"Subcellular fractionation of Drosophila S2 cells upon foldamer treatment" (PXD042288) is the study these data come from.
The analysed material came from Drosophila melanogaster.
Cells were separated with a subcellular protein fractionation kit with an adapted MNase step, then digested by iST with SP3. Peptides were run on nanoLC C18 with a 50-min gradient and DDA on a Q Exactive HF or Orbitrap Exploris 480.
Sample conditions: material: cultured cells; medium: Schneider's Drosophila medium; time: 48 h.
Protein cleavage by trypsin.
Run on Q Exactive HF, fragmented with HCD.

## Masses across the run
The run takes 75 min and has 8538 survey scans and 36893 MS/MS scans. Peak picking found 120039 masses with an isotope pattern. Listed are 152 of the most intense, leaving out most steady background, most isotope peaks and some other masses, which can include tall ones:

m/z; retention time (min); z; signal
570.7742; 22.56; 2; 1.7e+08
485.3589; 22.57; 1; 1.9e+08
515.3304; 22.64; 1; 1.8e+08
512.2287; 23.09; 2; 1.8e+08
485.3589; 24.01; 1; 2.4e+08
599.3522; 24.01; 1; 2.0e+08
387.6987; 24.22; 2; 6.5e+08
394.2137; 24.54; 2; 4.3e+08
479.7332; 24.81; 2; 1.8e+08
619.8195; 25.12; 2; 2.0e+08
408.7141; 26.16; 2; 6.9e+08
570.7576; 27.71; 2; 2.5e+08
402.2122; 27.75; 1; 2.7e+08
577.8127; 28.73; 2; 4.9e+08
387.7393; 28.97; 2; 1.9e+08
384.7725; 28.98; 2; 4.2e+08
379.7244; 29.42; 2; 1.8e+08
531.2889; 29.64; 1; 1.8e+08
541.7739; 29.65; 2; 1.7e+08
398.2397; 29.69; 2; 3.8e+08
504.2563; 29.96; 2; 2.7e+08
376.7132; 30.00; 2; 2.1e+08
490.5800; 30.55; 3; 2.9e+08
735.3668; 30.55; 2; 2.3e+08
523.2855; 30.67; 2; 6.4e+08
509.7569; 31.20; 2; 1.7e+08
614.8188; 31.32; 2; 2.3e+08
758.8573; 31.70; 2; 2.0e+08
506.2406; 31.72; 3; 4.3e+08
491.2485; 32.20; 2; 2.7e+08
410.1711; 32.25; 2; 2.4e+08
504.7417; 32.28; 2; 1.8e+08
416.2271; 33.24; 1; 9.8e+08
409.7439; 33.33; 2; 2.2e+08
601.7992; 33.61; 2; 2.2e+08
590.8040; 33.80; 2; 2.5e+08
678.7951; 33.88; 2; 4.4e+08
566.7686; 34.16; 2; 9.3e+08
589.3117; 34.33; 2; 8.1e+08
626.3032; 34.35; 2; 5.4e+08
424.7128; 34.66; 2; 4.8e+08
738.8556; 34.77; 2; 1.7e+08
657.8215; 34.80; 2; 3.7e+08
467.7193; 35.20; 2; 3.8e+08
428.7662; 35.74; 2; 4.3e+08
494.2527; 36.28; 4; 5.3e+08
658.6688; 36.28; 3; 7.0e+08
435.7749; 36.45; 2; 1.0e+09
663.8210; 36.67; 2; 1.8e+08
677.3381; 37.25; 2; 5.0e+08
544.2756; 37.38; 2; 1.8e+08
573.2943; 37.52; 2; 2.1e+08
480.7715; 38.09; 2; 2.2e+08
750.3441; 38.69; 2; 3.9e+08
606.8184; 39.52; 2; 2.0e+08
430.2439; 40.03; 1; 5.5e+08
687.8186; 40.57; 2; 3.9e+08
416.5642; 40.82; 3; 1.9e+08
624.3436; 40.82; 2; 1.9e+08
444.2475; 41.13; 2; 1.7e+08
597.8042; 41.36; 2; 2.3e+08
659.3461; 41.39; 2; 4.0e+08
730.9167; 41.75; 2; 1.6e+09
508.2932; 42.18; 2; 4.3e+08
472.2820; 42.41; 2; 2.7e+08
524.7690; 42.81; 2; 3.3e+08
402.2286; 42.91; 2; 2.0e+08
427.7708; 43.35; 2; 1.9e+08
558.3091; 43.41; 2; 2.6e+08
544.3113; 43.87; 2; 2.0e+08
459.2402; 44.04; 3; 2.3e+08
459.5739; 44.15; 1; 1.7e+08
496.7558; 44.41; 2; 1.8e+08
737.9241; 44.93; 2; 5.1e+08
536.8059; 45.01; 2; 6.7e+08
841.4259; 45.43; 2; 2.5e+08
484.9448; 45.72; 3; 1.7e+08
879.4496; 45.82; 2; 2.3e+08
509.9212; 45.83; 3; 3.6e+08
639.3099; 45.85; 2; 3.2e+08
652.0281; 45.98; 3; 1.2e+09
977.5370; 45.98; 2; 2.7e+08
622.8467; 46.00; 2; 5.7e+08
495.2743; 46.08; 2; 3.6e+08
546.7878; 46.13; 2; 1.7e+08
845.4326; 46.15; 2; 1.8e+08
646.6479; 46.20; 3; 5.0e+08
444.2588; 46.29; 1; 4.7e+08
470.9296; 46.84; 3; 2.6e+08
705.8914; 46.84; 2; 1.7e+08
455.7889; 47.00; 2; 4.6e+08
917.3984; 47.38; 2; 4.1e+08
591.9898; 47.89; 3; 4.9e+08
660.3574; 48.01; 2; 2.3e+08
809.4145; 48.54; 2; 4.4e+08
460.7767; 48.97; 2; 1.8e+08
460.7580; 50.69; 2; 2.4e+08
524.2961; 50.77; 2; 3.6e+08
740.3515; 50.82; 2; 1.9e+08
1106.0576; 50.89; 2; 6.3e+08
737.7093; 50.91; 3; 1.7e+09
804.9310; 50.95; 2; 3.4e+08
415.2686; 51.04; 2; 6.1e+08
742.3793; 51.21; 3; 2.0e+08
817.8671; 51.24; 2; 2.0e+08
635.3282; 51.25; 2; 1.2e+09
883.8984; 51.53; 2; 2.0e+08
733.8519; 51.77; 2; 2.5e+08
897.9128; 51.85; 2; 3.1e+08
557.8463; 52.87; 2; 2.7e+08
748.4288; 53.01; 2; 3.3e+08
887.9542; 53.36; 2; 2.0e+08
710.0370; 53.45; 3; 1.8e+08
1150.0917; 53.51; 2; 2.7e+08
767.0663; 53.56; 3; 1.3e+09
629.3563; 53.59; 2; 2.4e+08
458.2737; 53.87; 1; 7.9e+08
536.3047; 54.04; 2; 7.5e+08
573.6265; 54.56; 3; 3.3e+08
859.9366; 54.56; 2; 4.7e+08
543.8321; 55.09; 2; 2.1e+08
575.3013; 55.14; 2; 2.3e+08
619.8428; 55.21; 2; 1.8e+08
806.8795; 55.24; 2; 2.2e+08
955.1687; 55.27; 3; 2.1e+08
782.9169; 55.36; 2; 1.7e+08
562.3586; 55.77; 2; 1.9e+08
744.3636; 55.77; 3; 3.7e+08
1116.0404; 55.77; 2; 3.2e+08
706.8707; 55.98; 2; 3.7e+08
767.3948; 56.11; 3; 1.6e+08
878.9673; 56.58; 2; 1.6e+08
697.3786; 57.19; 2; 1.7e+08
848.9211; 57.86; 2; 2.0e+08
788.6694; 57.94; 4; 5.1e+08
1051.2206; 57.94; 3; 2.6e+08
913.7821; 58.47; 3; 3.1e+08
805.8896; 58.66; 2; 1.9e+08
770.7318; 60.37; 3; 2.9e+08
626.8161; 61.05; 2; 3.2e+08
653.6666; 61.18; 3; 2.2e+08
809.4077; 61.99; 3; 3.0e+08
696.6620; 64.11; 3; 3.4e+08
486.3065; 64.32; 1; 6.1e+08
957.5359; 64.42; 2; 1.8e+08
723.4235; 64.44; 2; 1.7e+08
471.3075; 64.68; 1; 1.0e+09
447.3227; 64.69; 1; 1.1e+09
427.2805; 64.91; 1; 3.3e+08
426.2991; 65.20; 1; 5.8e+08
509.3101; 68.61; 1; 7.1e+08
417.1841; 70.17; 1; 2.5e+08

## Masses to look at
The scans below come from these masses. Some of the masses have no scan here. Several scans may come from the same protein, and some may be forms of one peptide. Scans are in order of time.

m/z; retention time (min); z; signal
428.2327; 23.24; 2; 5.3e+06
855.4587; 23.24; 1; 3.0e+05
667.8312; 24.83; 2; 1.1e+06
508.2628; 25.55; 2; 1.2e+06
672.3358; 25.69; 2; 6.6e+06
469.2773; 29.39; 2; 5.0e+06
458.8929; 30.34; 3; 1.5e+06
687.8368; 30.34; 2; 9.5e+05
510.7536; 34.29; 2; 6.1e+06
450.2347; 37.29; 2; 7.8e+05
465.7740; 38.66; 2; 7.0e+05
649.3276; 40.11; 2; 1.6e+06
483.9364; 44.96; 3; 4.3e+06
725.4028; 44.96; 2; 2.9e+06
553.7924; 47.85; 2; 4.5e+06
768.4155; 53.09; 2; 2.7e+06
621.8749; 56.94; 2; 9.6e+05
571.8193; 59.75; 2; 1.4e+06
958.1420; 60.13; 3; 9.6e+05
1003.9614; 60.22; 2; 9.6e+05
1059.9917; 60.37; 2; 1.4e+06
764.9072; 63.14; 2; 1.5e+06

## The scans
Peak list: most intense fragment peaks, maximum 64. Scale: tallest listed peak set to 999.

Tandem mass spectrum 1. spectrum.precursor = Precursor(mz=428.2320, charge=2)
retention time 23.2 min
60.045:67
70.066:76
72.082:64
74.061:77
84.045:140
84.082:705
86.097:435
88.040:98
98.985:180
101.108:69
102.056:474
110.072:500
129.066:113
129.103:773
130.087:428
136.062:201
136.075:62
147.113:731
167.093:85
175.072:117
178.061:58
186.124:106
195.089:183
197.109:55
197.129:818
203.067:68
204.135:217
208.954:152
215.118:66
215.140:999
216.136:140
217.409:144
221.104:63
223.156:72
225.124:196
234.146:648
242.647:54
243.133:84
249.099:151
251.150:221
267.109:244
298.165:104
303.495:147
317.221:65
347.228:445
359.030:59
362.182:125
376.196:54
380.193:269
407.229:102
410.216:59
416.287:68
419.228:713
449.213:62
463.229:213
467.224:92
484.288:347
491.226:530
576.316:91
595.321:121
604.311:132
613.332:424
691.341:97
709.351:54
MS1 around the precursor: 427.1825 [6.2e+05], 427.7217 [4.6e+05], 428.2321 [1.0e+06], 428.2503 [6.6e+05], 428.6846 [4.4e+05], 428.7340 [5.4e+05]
Assigned peaks: 147.113 -> y(1), 234.146 -> y(2), 347.228 -> y(3), 484.288 -> y(4), 242.647 -> y(4)^2+, 613.332 -> y(5), 243.133 -> b(2), 709.351 -> b(6), 129.103 -> y(1)-18, 130.087 -> y(1)-17, 216.136 -> y(2)-18, 595.321 -> y(5)-18, 298.165 -> y(5)-18^2+, 225.124 -> b(2)-18, 491.226 -> b(4)-18, 604.311 -> b(5)-18, 691.341 -> b(6)-18, 102.056 -> a(1), 215.140 -> a(2), 419.228 -> precursor-18^2+, 223.156 -> int. HL-28, 249.099 -> int. EH-18, 251.150 -> int. HL, 267.109 -> int. EH, 362.182 -> int. IEH-18, 380.193 -> int. IEH, 467.224 -> int. EHLS, 60.045 -> Imm-S, 84.045 -> Imm-E-18, 84.082 -> Imm-K-17, 86.097 -> Imm-L/I, 101.108 -> Imm-K, 110.072 -> Imm-H
Proposed peptide: EIEHLSK (prob. 99%)

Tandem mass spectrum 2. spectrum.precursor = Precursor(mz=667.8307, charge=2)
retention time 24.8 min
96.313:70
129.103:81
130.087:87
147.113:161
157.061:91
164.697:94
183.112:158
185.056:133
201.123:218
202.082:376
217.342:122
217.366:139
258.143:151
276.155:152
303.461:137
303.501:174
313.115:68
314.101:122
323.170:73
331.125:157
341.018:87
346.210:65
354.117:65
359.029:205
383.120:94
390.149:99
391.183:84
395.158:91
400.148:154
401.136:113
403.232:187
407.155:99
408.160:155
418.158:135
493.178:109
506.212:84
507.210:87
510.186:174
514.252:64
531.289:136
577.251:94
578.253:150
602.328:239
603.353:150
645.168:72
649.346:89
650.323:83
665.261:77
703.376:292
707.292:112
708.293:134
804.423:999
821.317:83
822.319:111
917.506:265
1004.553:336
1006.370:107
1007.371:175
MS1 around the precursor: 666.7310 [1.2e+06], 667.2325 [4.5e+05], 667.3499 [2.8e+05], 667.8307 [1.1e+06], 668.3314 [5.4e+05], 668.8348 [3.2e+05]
Assigned peaks: 147.113 -> y(1), 346.210 -> y(3), 403.232 -> y(4), 531.289 -> y(5), 602.328 -> y(6), 703.376 -> y(7), 804.423 -> y(8), 917.506 -> y(9), 202.082 -> b(2), 331.125 -> b(3), 418.158 -> b(4), 129.103 -> y(1)-18, 130.087 -> y(1)-17, 258.143 -> y(2)-17, 185.056 -> b(2)-17, 313.115 -> b(3)-18, 314.101 -> b(3)-17, 400.148 -> b(4)-18, 401.136 -> b(4)-17, 183.112 -> int. SI-18, 201.123 -> int. SI
Proposed peptide: SNESITTAQGAQK (prob. 99%)

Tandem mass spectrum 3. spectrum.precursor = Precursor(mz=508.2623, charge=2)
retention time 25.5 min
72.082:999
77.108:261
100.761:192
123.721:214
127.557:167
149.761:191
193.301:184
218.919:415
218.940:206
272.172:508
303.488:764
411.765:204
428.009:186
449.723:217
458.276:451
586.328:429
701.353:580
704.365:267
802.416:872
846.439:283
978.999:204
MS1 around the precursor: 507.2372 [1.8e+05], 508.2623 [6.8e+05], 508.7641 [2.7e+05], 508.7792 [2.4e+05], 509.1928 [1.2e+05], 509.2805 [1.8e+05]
Assigned peaks: 272.172 -> y(2), 458.276 -> y(4), 586.328 -> y(5), 701.353 -> y(6), 802.416 -> y(7), 449.723 -> y(8)-18^2+, 72.082 -> Imm-V
Proposed peptide: VNTDQSVPR (prob. 99%)

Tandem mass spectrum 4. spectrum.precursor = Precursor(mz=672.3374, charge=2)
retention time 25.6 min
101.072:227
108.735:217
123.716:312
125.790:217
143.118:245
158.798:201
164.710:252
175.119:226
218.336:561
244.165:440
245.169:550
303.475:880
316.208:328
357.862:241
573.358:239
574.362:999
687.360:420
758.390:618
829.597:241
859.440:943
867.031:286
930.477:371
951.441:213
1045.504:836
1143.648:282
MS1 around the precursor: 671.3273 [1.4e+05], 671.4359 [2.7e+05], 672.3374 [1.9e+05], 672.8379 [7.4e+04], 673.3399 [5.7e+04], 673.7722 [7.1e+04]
Assigned peaks: 175.119 -> y(1), 687.360 -> y(5), 758.390 -> y(6), 859.440 -> y(7), 930.477 -> y(8), 1045.504 -> y(9), 143.118 -> a(2), 101.072 -> Imm-Q
Proposed peptide: GLQDATAQQQQR (prob. 99%)

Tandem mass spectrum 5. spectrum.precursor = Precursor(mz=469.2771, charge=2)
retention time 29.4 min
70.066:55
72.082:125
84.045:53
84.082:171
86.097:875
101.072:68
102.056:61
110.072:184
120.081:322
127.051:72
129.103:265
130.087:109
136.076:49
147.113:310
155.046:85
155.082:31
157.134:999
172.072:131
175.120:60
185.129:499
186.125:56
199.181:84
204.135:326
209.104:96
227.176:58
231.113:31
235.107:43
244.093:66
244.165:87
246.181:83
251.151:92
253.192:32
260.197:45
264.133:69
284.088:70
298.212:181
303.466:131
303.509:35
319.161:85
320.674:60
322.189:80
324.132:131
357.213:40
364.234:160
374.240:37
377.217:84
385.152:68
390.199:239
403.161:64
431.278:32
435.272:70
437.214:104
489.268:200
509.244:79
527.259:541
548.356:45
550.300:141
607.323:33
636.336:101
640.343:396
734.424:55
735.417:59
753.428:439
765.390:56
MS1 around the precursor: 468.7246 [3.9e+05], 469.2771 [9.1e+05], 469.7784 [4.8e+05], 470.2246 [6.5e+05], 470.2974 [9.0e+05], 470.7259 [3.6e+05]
Assigned peaks: 147.113 -> y(1), 204.135 -> y(2), 390.199 -> y(4), 640.343 -> y(6), 320.674 -> y(6)^2+, 227.176 -> b(2), 298.212 -> b(3), 435.272 -> b(4), 548.356 -> b(5), 734.424 -> b(7), 129.103 -> y(1)-18, 130.087 -> y(1)-17, 186.125 -> y(2)-18, 199.181 -> a(2), 244.093 -> int. DAG, 322.189 -> int. LAH, 437.214 -> int. AHID, 84.082 -> Imm-K-17, 86.097 -> Imm-L/I, 110.072 -> Imm-H
Proposed peptide: ILAHIDAGK (prob. 98%)

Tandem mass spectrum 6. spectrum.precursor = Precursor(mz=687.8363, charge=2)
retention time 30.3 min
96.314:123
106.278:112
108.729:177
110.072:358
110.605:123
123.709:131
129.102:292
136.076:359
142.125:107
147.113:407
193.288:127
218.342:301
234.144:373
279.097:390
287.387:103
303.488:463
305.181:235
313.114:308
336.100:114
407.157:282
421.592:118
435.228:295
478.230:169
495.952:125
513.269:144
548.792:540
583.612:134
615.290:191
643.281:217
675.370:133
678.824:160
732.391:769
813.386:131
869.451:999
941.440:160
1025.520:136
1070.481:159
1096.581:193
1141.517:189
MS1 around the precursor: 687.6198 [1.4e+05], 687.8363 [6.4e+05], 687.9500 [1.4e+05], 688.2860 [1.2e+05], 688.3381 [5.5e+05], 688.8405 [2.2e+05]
Assigned peaks: 147.113 -> y(1), 234.144 -> y(2), 305.181 -> y(3), 675.370 -> y(6), 732.391 -> y(7), 869.451 -> y(8), 435.228 -> y(8)^2+, 1025.520 -> y(10), 513.269 -> y(10)^2+, 1096.581 -> y(11), 548.792 -> y(11)^2+, 279.097 -> b(2), 407.157 -> b(4), 643.281 -> b(6), 813.386 -> b(8), 941.440 -> b(9), 1070.481 -> b(10), 1141.517 -> b(11), 129.102 -> y(1)-18, 615.290 -> a(6), 678.824 -> precursor-18^2+, 110.072 -> Imm-H, 136.076 -> Imm-Y
Proposed peptide: YDAGVHGLQEASK (prob. 99%)

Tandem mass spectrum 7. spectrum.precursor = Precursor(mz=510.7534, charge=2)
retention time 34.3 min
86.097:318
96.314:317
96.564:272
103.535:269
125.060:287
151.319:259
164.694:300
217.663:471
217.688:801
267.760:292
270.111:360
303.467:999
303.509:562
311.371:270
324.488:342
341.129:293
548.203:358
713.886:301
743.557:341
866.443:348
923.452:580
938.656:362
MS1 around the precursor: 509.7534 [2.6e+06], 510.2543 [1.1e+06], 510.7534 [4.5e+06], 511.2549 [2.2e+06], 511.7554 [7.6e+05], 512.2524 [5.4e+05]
Assigned peaks: nothing assigned
Proposed peptide: not identified

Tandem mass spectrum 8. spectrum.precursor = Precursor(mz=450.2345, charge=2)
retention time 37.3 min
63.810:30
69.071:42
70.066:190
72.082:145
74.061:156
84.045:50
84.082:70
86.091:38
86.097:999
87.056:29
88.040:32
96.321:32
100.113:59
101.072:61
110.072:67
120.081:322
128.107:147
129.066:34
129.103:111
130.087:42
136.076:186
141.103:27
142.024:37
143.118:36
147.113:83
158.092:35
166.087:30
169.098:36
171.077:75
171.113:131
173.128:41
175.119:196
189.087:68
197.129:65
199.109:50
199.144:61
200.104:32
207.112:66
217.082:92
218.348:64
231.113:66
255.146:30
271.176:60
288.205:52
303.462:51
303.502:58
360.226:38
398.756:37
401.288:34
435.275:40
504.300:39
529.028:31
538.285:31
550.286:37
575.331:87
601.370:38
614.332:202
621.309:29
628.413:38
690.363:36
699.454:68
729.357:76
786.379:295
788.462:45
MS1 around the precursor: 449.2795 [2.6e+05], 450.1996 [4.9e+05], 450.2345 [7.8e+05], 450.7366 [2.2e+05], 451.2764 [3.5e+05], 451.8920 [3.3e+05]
Assigned peaks: 175.119 -> y(1), 288.205 -> y(2), 614.332 -> y(4), 729.357 -> y(5), 786.379 -> y(6), 171.113 -> b(2), 158.092 -> y(1)-17, 271.176 -> y(2)-17, 143.118 -> a(2), 86.097 -> Imm-L/I, 88.040 -> Imm-D, 136.076 -> Imm-Y
Proposed peptide: IGDYYIR (prob. 98%)

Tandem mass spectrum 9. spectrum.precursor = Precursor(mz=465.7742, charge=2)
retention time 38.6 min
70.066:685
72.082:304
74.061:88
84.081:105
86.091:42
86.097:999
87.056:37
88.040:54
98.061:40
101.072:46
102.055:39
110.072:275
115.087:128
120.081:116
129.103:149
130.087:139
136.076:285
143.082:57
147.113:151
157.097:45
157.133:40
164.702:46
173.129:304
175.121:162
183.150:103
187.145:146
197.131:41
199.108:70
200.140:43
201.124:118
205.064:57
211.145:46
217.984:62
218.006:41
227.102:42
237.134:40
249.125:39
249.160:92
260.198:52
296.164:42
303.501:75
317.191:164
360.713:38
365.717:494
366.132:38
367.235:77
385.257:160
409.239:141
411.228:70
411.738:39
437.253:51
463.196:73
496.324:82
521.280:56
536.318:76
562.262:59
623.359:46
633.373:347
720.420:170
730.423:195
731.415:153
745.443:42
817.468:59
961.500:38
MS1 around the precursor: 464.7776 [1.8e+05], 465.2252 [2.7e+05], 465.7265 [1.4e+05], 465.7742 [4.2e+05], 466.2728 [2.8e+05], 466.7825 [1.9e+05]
Assigned peaks: 175.121 -> y(1), 437.253 -> y(3), 536.318 -> y(4), 633.373 -> y(5), 317.191 -> y(5)^2+, 730.423 -> y(6), 365.717 -> y(6)^2+, 817.468 -> y(7), 409.239 -> y(7)^2+, 201.124 -> b(2), 173.129 -> a(2), 197.131 -> int. PV, 70.066 -> Imm-P, 72.082 -> Imm-V, 86.097 -> Imm-L/I, 136.076 -> Imm-Y
Proposed peptide: LSPPVYVR (prob. 99%)

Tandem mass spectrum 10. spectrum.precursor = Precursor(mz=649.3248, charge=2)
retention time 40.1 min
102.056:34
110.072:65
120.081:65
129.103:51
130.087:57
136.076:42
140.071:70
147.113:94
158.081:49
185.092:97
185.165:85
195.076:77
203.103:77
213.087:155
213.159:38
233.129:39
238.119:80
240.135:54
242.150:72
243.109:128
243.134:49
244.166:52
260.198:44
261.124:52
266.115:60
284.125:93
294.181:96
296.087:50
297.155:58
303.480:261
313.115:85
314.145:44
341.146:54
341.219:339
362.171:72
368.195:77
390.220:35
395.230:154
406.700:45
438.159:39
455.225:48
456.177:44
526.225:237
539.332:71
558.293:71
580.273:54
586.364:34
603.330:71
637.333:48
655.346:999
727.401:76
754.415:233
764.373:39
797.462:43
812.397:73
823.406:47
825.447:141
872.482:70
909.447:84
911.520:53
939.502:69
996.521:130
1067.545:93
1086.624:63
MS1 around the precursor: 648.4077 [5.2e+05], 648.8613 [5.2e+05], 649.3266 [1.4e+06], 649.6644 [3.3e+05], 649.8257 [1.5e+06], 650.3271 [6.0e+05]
Assigned peaks: 147.113 -> y(1), 294.181 -> y(2), 395.230 -> y(3), 558.293 -> y(4), 655.346 -> y(5), 754.415 -> y(6), 825.447 -> y(7), 939.502 -> y(8), 996.521 -> y(9), 1067.545 -> y(10), 129.103 -> y(1)-18, 130.087 -> y(1)-17, 637.333 -> y(5)-18, 213.087 -> b(2)-18, 284.125 -> b(3)-18, 341.146 -> b(4)-18, 456.177 -> b(5)-17, 526.225 -> b(6)-18, 102.056 -> a(1), 203.103 -> a(2), 233.129 -> int. PY-28, 243.109 -> int. AGN, 261.124 -> int. PY, 314.145 -> int. AGNA, 362.171 -> int. PYT, 120.081 -> Imm-F, 136.076 -> Imm-Y
Proposed peptide: ETAGNAVPYTFK (prob. 99%)

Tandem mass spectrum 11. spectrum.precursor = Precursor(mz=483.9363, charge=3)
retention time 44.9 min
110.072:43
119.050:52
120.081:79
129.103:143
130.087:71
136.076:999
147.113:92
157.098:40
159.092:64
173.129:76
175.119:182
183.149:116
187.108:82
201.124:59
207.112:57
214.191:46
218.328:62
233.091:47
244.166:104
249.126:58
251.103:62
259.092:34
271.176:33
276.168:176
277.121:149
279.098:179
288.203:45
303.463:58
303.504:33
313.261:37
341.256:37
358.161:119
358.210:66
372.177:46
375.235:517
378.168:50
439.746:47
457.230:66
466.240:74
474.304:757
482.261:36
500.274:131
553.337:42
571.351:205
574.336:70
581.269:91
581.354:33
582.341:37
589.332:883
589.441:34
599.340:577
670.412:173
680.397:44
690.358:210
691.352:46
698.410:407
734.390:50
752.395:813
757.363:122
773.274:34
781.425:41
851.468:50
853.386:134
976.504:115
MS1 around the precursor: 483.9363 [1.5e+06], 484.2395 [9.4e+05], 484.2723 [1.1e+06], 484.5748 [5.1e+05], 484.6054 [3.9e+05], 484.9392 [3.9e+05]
Assigned peaks: 175.119 -> y(1), 288.203 -> y(2), 375.235 -> y(3), 474.304 -> y(4), 589.332 -> y(5), 752.395 -> y(6), 851.468 -> y(7), 500.274 -> b(4), 599.340 -> b(5), 698.410 -> b(6), 976.504 -> b(8), 271.176 -> y(2)-17, 358.210 -> y(3)-17, 734.390 -> y(6)-18, 482.261 -> b(4)-18, 680.397 -> b(6)-18, 214.191 -> a(2), 670.412 -> a(6), 173.129 -> int. SI-28, 187.108 -> int. VS, 201.124 -> int. SI, 251.103 -> int. YD-28, 259.092 -> int. EE, 279.098 -> int. YD, 358.161 -> int. EEV, 372.177 -> int. IEE, 378.168 -> int. VYD, 457.230 -> int. EEVV, 136.076 -> Imm-Y
Proposed peptide: KIEEVVYDVSIR (prob. 99%)

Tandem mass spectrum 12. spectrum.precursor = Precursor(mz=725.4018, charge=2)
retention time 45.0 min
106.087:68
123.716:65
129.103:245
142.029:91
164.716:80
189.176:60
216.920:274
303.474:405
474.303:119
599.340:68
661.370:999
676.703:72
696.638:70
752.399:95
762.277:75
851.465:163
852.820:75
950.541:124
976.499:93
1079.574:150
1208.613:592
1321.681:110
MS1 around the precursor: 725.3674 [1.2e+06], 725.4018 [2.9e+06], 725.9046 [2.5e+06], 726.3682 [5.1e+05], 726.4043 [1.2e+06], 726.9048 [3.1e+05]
The same neutral mass as scan 11, at another charge and at about the same time. Recurring here: that scan's b(5), b(8), y(4), y(6) and y(7).
Assigned peaks: 474.303 -> y(4), 752.399 -> y(6), 851.465 -> y(7), 950.541 -> y(8), 1079.574 -> y(9), 1208.613 -> y(10), 1321.681 -> y(11), 599.340 -> b(5), 976.499 -> b(8)
Proposed peptide: KIEEVVYDVSIR (prob. 99%)

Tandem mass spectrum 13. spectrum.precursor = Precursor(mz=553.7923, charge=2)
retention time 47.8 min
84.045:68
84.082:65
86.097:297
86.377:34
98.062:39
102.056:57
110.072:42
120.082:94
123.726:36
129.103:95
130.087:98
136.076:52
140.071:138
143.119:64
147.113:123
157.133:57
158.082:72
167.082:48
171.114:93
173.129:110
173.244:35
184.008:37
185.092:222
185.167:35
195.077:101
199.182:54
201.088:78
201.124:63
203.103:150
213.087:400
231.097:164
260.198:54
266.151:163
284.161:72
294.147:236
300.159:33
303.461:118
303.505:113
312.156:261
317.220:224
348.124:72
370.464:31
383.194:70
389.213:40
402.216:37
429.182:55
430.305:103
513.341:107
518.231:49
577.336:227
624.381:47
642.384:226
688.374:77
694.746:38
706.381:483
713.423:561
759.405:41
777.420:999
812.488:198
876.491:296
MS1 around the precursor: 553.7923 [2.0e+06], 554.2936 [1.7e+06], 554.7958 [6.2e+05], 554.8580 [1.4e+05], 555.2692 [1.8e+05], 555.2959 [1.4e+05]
Assigned peaks: 147.113 -> y(1), 260.198 -> y(2), 317.220 -> y(3), 430.305 -> y(4), 577.336 -> y(5), 706.381 -> y(6), 777.420 -> y(7), 389.213 -> y(7)^2+, 876.491 -> y(8), 231.097 -> b(2), 129.103 -> y(1)-18, 130.087 -> y(1)-17, 513.341 -> y(5)-64, 642.384 -> y(6)-64, 688.374 -> y(6)-18, 713.423 -> y(7)-64, 759.405 -> y(7)-18, 812.488 -> y(8)-64, 213.087 -> b(2)-18, 312.156 -> b(3)-18, 383.194 -> b(4)-18, 102.056 -> a(1), 203.103 -> a(2), 143.119 -> int. VA-28, 171.114 -> int. VA, 173.129 -> int. TV-28, 201.088 -> int. AE, 201.124 -> int. TV, 300.159 -> int. VAE, 348.124 -> int. AEM[Oxidation], 84.045 -> Imm-E-18, 84.082 -> Imm-K-17, 86.097 -> Imm-L/I
Proposed peptide: ETVAEM[Oxidation]LGLK (prob. 99%)

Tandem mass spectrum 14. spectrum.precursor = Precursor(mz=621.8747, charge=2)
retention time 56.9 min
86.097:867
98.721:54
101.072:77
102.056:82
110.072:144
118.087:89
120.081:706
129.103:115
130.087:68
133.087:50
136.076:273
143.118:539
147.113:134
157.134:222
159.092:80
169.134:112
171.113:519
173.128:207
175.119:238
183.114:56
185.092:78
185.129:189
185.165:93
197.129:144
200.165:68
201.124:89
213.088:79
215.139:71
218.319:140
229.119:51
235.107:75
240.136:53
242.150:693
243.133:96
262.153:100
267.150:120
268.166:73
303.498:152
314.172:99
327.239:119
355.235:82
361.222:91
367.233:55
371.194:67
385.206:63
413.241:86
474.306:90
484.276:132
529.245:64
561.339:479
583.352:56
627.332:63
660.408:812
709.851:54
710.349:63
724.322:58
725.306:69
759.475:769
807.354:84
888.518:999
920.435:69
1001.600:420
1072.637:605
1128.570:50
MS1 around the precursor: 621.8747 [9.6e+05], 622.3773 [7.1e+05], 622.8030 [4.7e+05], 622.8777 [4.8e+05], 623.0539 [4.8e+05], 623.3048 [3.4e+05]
Assigned peaks: 175.119 -> y(1), 262.153 -> y(2), 361.222 -> y(3), 474.306 -> y(4), 561.339 -> y(5), 660.408 -> y(6), 759.475 -> y(7), 888.518 -> y(8), 1001.600 -> y(9), 1072.637 -> y(10), 171.113 -> b(2), 242.150 -> b(3), 355.235 -> b(4), 484.276 -> b(5), 583.352 -> b(6), 143.118 -> a(2), 327.239 -> a(4), 157.134 -> int. AL-28, 173.128 -> int. SL-28, 183.114 -> int. SL-18, 185.129 -> int. AL, 201.124 -> int. SL, 215.139 -> int. LE-28, 229.119 -> int. EV, 243.133 -> int. LE, 314.172 -> int. ALE, 413.241 -> int. VALE, 86.097 -> Imm-L/I, 102.056 -> Imm-E
Proposed peptide: AVALEVVSLVSR (prob. 99%)

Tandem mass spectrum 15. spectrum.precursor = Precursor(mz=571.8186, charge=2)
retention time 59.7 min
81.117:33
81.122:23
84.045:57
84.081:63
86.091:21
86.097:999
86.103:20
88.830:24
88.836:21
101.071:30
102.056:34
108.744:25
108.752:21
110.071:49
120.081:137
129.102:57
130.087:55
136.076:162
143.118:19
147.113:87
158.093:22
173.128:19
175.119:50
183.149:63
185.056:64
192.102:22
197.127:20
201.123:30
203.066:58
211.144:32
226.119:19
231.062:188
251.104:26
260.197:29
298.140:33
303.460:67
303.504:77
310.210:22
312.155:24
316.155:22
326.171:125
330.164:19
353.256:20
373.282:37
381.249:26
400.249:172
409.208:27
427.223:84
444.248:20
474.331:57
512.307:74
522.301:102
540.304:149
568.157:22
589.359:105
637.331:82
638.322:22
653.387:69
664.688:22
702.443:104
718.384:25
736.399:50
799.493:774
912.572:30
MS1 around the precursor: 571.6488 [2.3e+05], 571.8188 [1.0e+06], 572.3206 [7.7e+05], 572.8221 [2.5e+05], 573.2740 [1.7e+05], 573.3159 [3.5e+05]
Assigned peaks: 147.113 -> y(1), 260.197 -> y(2), 373.282 -> y(3), 474.331 -> y(4), 589.359 -> y(5), 702.443 -> y(6), 799.493 -> y(7), 400.249 -> y(7)^2+, 912.572 -> y(8), 231.062 -> b(2), 129.102 -> y(1)-18, 130.087 -> y(1)-17, 203.066 -> a(2), 316.155 -> a(3), 183.149 -> int. IP-28, 211.144 -> int. IP, 312.155 -> int. LDT-18, 326.171 -> int. DIP, 330.164 -> int. LDT, 427.223 -> int. PLDT, 540.304 -> int. PLDTL, 653.387 -> int. PLDTLL, 84.081 -> Imm-K-17, 86.097 -> Imm-L/I
Proposed peptide: DDIPLDTLLK (prob. 99%)

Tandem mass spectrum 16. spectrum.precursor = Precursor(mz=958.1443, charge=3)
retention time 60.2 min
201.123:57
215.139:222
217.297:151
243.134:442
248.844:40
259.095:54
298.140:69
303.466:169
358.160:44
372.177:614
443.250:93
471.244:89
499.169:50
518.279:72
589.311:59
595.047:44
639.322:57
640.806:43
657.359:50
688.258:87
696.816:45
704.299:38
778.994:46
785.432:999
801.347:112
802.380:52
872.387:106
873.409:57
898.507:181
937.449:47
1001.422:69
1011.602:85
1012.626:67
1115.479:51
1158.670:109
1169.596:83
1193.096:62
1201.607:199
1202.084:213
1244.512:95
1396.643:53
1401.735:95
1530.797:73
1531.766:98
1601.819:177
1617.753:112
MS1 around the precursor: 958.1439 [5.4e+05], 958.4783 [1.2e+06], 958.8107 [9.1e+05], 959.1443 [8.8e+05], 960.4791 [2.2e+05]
Assigned peaks: 518.279 -> y(4), 589.311 -> y(5), 785.432 -> y(7), 898.507 -> y(8), 1011.602 -> y(9), 1158.670 -> y(10), 1530.797 -> y(13), 1601.819 -> y(14), 243.134 -> b(2), 372.177 -> b(3), 471.244 -> b(4), 215.139 -> a(2), 443.250 -> a(4), 259.095 -> int. EE, 298.140 -> int. PAE, 358.160 -> int. EEV, 639.322 -> int. PVAHFS, 688.258 -> int. PAEDM[Oxidation]Q
Proposed peptide: IEEVPAEDM[Oxidation]QLAENEFLIPVAHFSK (prob. 99%)

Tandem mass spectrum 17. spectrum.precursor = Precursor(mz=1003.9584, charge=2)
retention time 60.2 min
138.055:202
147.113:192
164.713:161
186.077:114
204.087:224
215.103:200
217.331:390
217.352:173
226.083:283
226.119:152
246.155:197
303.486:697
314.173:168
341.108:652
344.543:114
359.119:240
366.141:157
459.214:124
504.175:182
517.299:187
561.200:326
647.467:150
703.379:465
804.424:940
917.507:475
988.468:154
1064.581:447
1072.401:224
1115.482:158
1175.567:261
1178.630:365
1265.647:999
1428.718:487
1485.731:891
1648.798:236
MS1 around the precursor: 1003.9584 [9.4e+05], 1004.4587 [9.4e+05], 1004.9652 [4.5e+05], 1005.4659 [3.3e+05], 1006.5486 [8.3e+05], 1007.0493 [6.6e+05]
Assigned peaks: 147.113 -> y(1), 517.299 -> y(4), 703.379 -> y(5), 804.424 -> y(6), 917.507 -> y(7), 1064.581 -> y(8), 1178.630 -> y(9), 1265.647 -> y(10), 1428.718 -> y(11), 1485.731 -> y(12), 1648.798 -> y(13), 359.119 -> b(3), 226.083 -> b(2)-18, 341.108 -> b(3)-18, 504.175 -> b(4)-18, 561.200 -> b(5)-18, 1072.401 -> b(9)-18
Proposed peptide: ENDYGYSNFITWQELK (prob. 99%)

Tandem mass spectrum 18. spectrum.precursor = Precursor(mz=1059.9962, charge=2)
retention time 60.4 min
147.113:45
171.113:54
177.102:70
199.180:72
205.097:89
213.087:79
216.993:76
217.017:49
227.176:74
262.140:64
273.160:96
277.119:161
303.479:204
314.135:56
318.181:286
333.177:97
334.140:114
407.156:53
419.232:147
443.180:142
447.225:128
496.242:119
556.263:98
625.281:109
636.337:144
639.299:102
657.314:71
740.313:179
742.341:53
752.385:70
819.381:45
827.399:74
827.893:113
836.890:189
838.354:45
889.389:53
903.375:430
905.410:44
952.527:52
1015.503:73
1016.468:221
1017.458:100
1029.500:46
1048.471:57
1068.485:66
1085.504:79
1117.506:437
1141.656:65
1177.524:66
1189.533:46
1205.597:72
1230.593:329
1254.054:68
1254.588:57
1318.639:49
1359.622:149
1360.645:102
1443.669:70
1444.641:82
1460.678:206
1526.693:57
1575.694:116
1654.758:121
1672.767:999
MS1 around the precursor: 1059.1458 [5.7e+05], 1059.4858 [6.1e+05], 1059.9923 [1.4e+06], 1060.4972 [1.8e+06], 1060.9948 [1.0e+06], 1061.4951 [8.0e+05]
Assigned peaks: 147.113 -> y(1), 262.140 -> y(2), 333.177 -> y(3), 496.242 -> y(4), 625.281 -> y(5), 740.313 -> y(6), 903.375 -> y(7), 1016.468 -> y(8), 1117.506 -> y(9), 1230.593 -> y(10), 1359.622 -> y(11), 1460.678 -> y(12), 1575.694 -> y(13), 1672.767 -> y(14), 836.890 -> y(14)^2+, 171.113 -> b(2), 318.181 -> b(3), 447.225 -> b(4), 889.389 -> b(8), 1443.669 -> y(12)-17, 1654.758 -> y(14)-18, 742.341 -> b(7)-18, 1085.504 -> b(10)-18, 419.232 -> a(4), 177.102 -> int. GF-28, 205.097 -> int. GF, 213.087 -> int. PD, 277.119 -> int. FE, 314.135 -> int. PDT, 334.140 -> int. GFE, 443.180 -> int. EPDT, 556.263 -> int. PDTEL, 657.314 -> int. PDTELT
Proposed peptide: LGFEPDTELTIYDEYADK (prob. 99%)

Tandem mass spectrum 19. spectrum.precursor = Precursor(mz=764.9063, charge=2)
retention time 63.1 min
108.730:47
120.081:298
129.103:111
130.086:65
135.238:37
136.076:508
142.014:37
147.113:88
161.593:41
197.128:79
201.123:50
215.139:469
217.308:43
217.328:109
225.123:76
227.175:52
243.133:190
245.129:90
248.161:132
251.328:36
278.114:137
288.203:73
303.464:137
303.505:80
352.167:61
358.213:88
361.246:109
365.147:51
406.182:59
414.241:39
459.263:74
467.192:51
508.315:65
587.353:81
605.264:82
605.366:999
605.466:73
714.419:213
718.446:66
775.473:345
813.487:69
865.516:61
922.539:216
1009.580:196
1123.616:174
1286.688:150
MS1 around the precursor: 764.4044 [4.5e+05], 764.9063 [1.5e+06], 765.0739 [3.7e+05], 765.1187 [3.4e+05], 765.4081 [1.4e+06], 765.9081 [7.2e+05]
Assigned peaks: 147.113 -> y(1), 248.161 -> y(2), 361.246 -> y(3), 508.315 -> y(4), 605.366 -> y(5), 718.446 -> y(6), 775.473 -> y(7), 922.539 -> y(8), 1009.580 -> y(9), 1123.616 -> y(10), 1286.688 -> y(11), 243.133 -> b(2), 129.103 -> y(1)-18, 130.086 -> y(1)-17, 587.353 -> y(5)-18, 225.123 -> b(2)-18, 215.139 -> a(2), 245.129 -> int. PF, 278.114 -> int. YN, 358.213 -> int. IPF, 365.147 -> int. YNS, 459.263 -> int. PFLT, 120.081 -> Imm-F, 136.076 -> Imm-Y
Proposed peptide: ELYNSFGIPFLTK (prob. 99%)

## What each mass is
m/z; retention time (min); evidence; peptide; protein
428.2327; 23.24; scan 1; EIEHLSK; trsn
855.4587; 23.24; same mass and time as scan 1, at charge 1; EIEHLSK; trsn
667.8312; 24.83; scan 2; SNESITTAQGAQK; Usp7
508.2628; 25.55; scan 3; VNTDQSVPR; ref(2)P
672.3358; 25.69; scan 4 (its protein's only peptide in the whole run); GLQDATAQQQQR; spin (rests on one peptide)
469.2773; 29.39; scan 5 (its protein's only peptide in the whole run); ILAHIDAGK; mRRF2 (rests on one peptide)
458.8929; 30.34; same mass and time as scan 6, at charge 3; YDAGVHGLQEASK; Usp7
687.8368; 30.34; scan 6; YDAGVHGLQEASK; Usp7
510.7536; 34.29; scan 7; unassigned; -
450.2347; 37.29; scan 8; IGDYYIR; Rme-8
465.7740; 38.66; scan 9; LSPPVYVR; Usp7
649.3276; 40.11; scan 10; ETAGNAVPYTFK; Usp7
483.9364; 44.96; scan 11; KIEEVVYDVSIR; trsn
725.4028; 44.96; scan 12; KIEEVVYDVSIR; trsn
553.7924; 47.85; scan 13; ETVAEM[Oxidation]LGLK; trsn
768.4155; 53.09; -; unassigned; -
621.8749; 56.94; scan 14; AVALEVVSLVSR; Rme-8
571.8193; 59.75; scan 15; DDIPLDTLLK; Usp7
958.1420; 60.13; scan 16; IEEVPAEDM[Oxidation]QLAENEFLIPVAHFSK; Usp7
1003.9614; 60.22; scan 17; ENDYGYSNFITWQELK; Usp7
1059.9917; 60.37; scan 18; LGFEPDTELTIYDEYADK; Usp7
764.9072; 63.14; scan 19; ELYNSFGIPFLTK; Usp7

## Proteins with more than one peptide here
- Scans 1, 11, 12 and 13: 3 peptides of Translin (trsn, Q7JVK6). These scans cover residues 33-39, 118-127 and 205-216 of its 235 residues.
- Scans 2, 6, 9, 10, 15, 16, 17, 18 and 19: 9 peptides of Ubiquitin carboxyl-terminal hydrolase 7 (Usp7, Q9VYQ8). These scans cover residues 119-126, 189-204, 406-418, 746-763, 869-880, 978-1000 and 1004-1041 of its 1129 residues.
- Scans 8 and 14: 2 peptides of Receptor mediated endocytosis 8, isoform A (Rme-8, A1Z7S0). These scans cover residues 823-829 and 1959-1970 of its 2408 residues.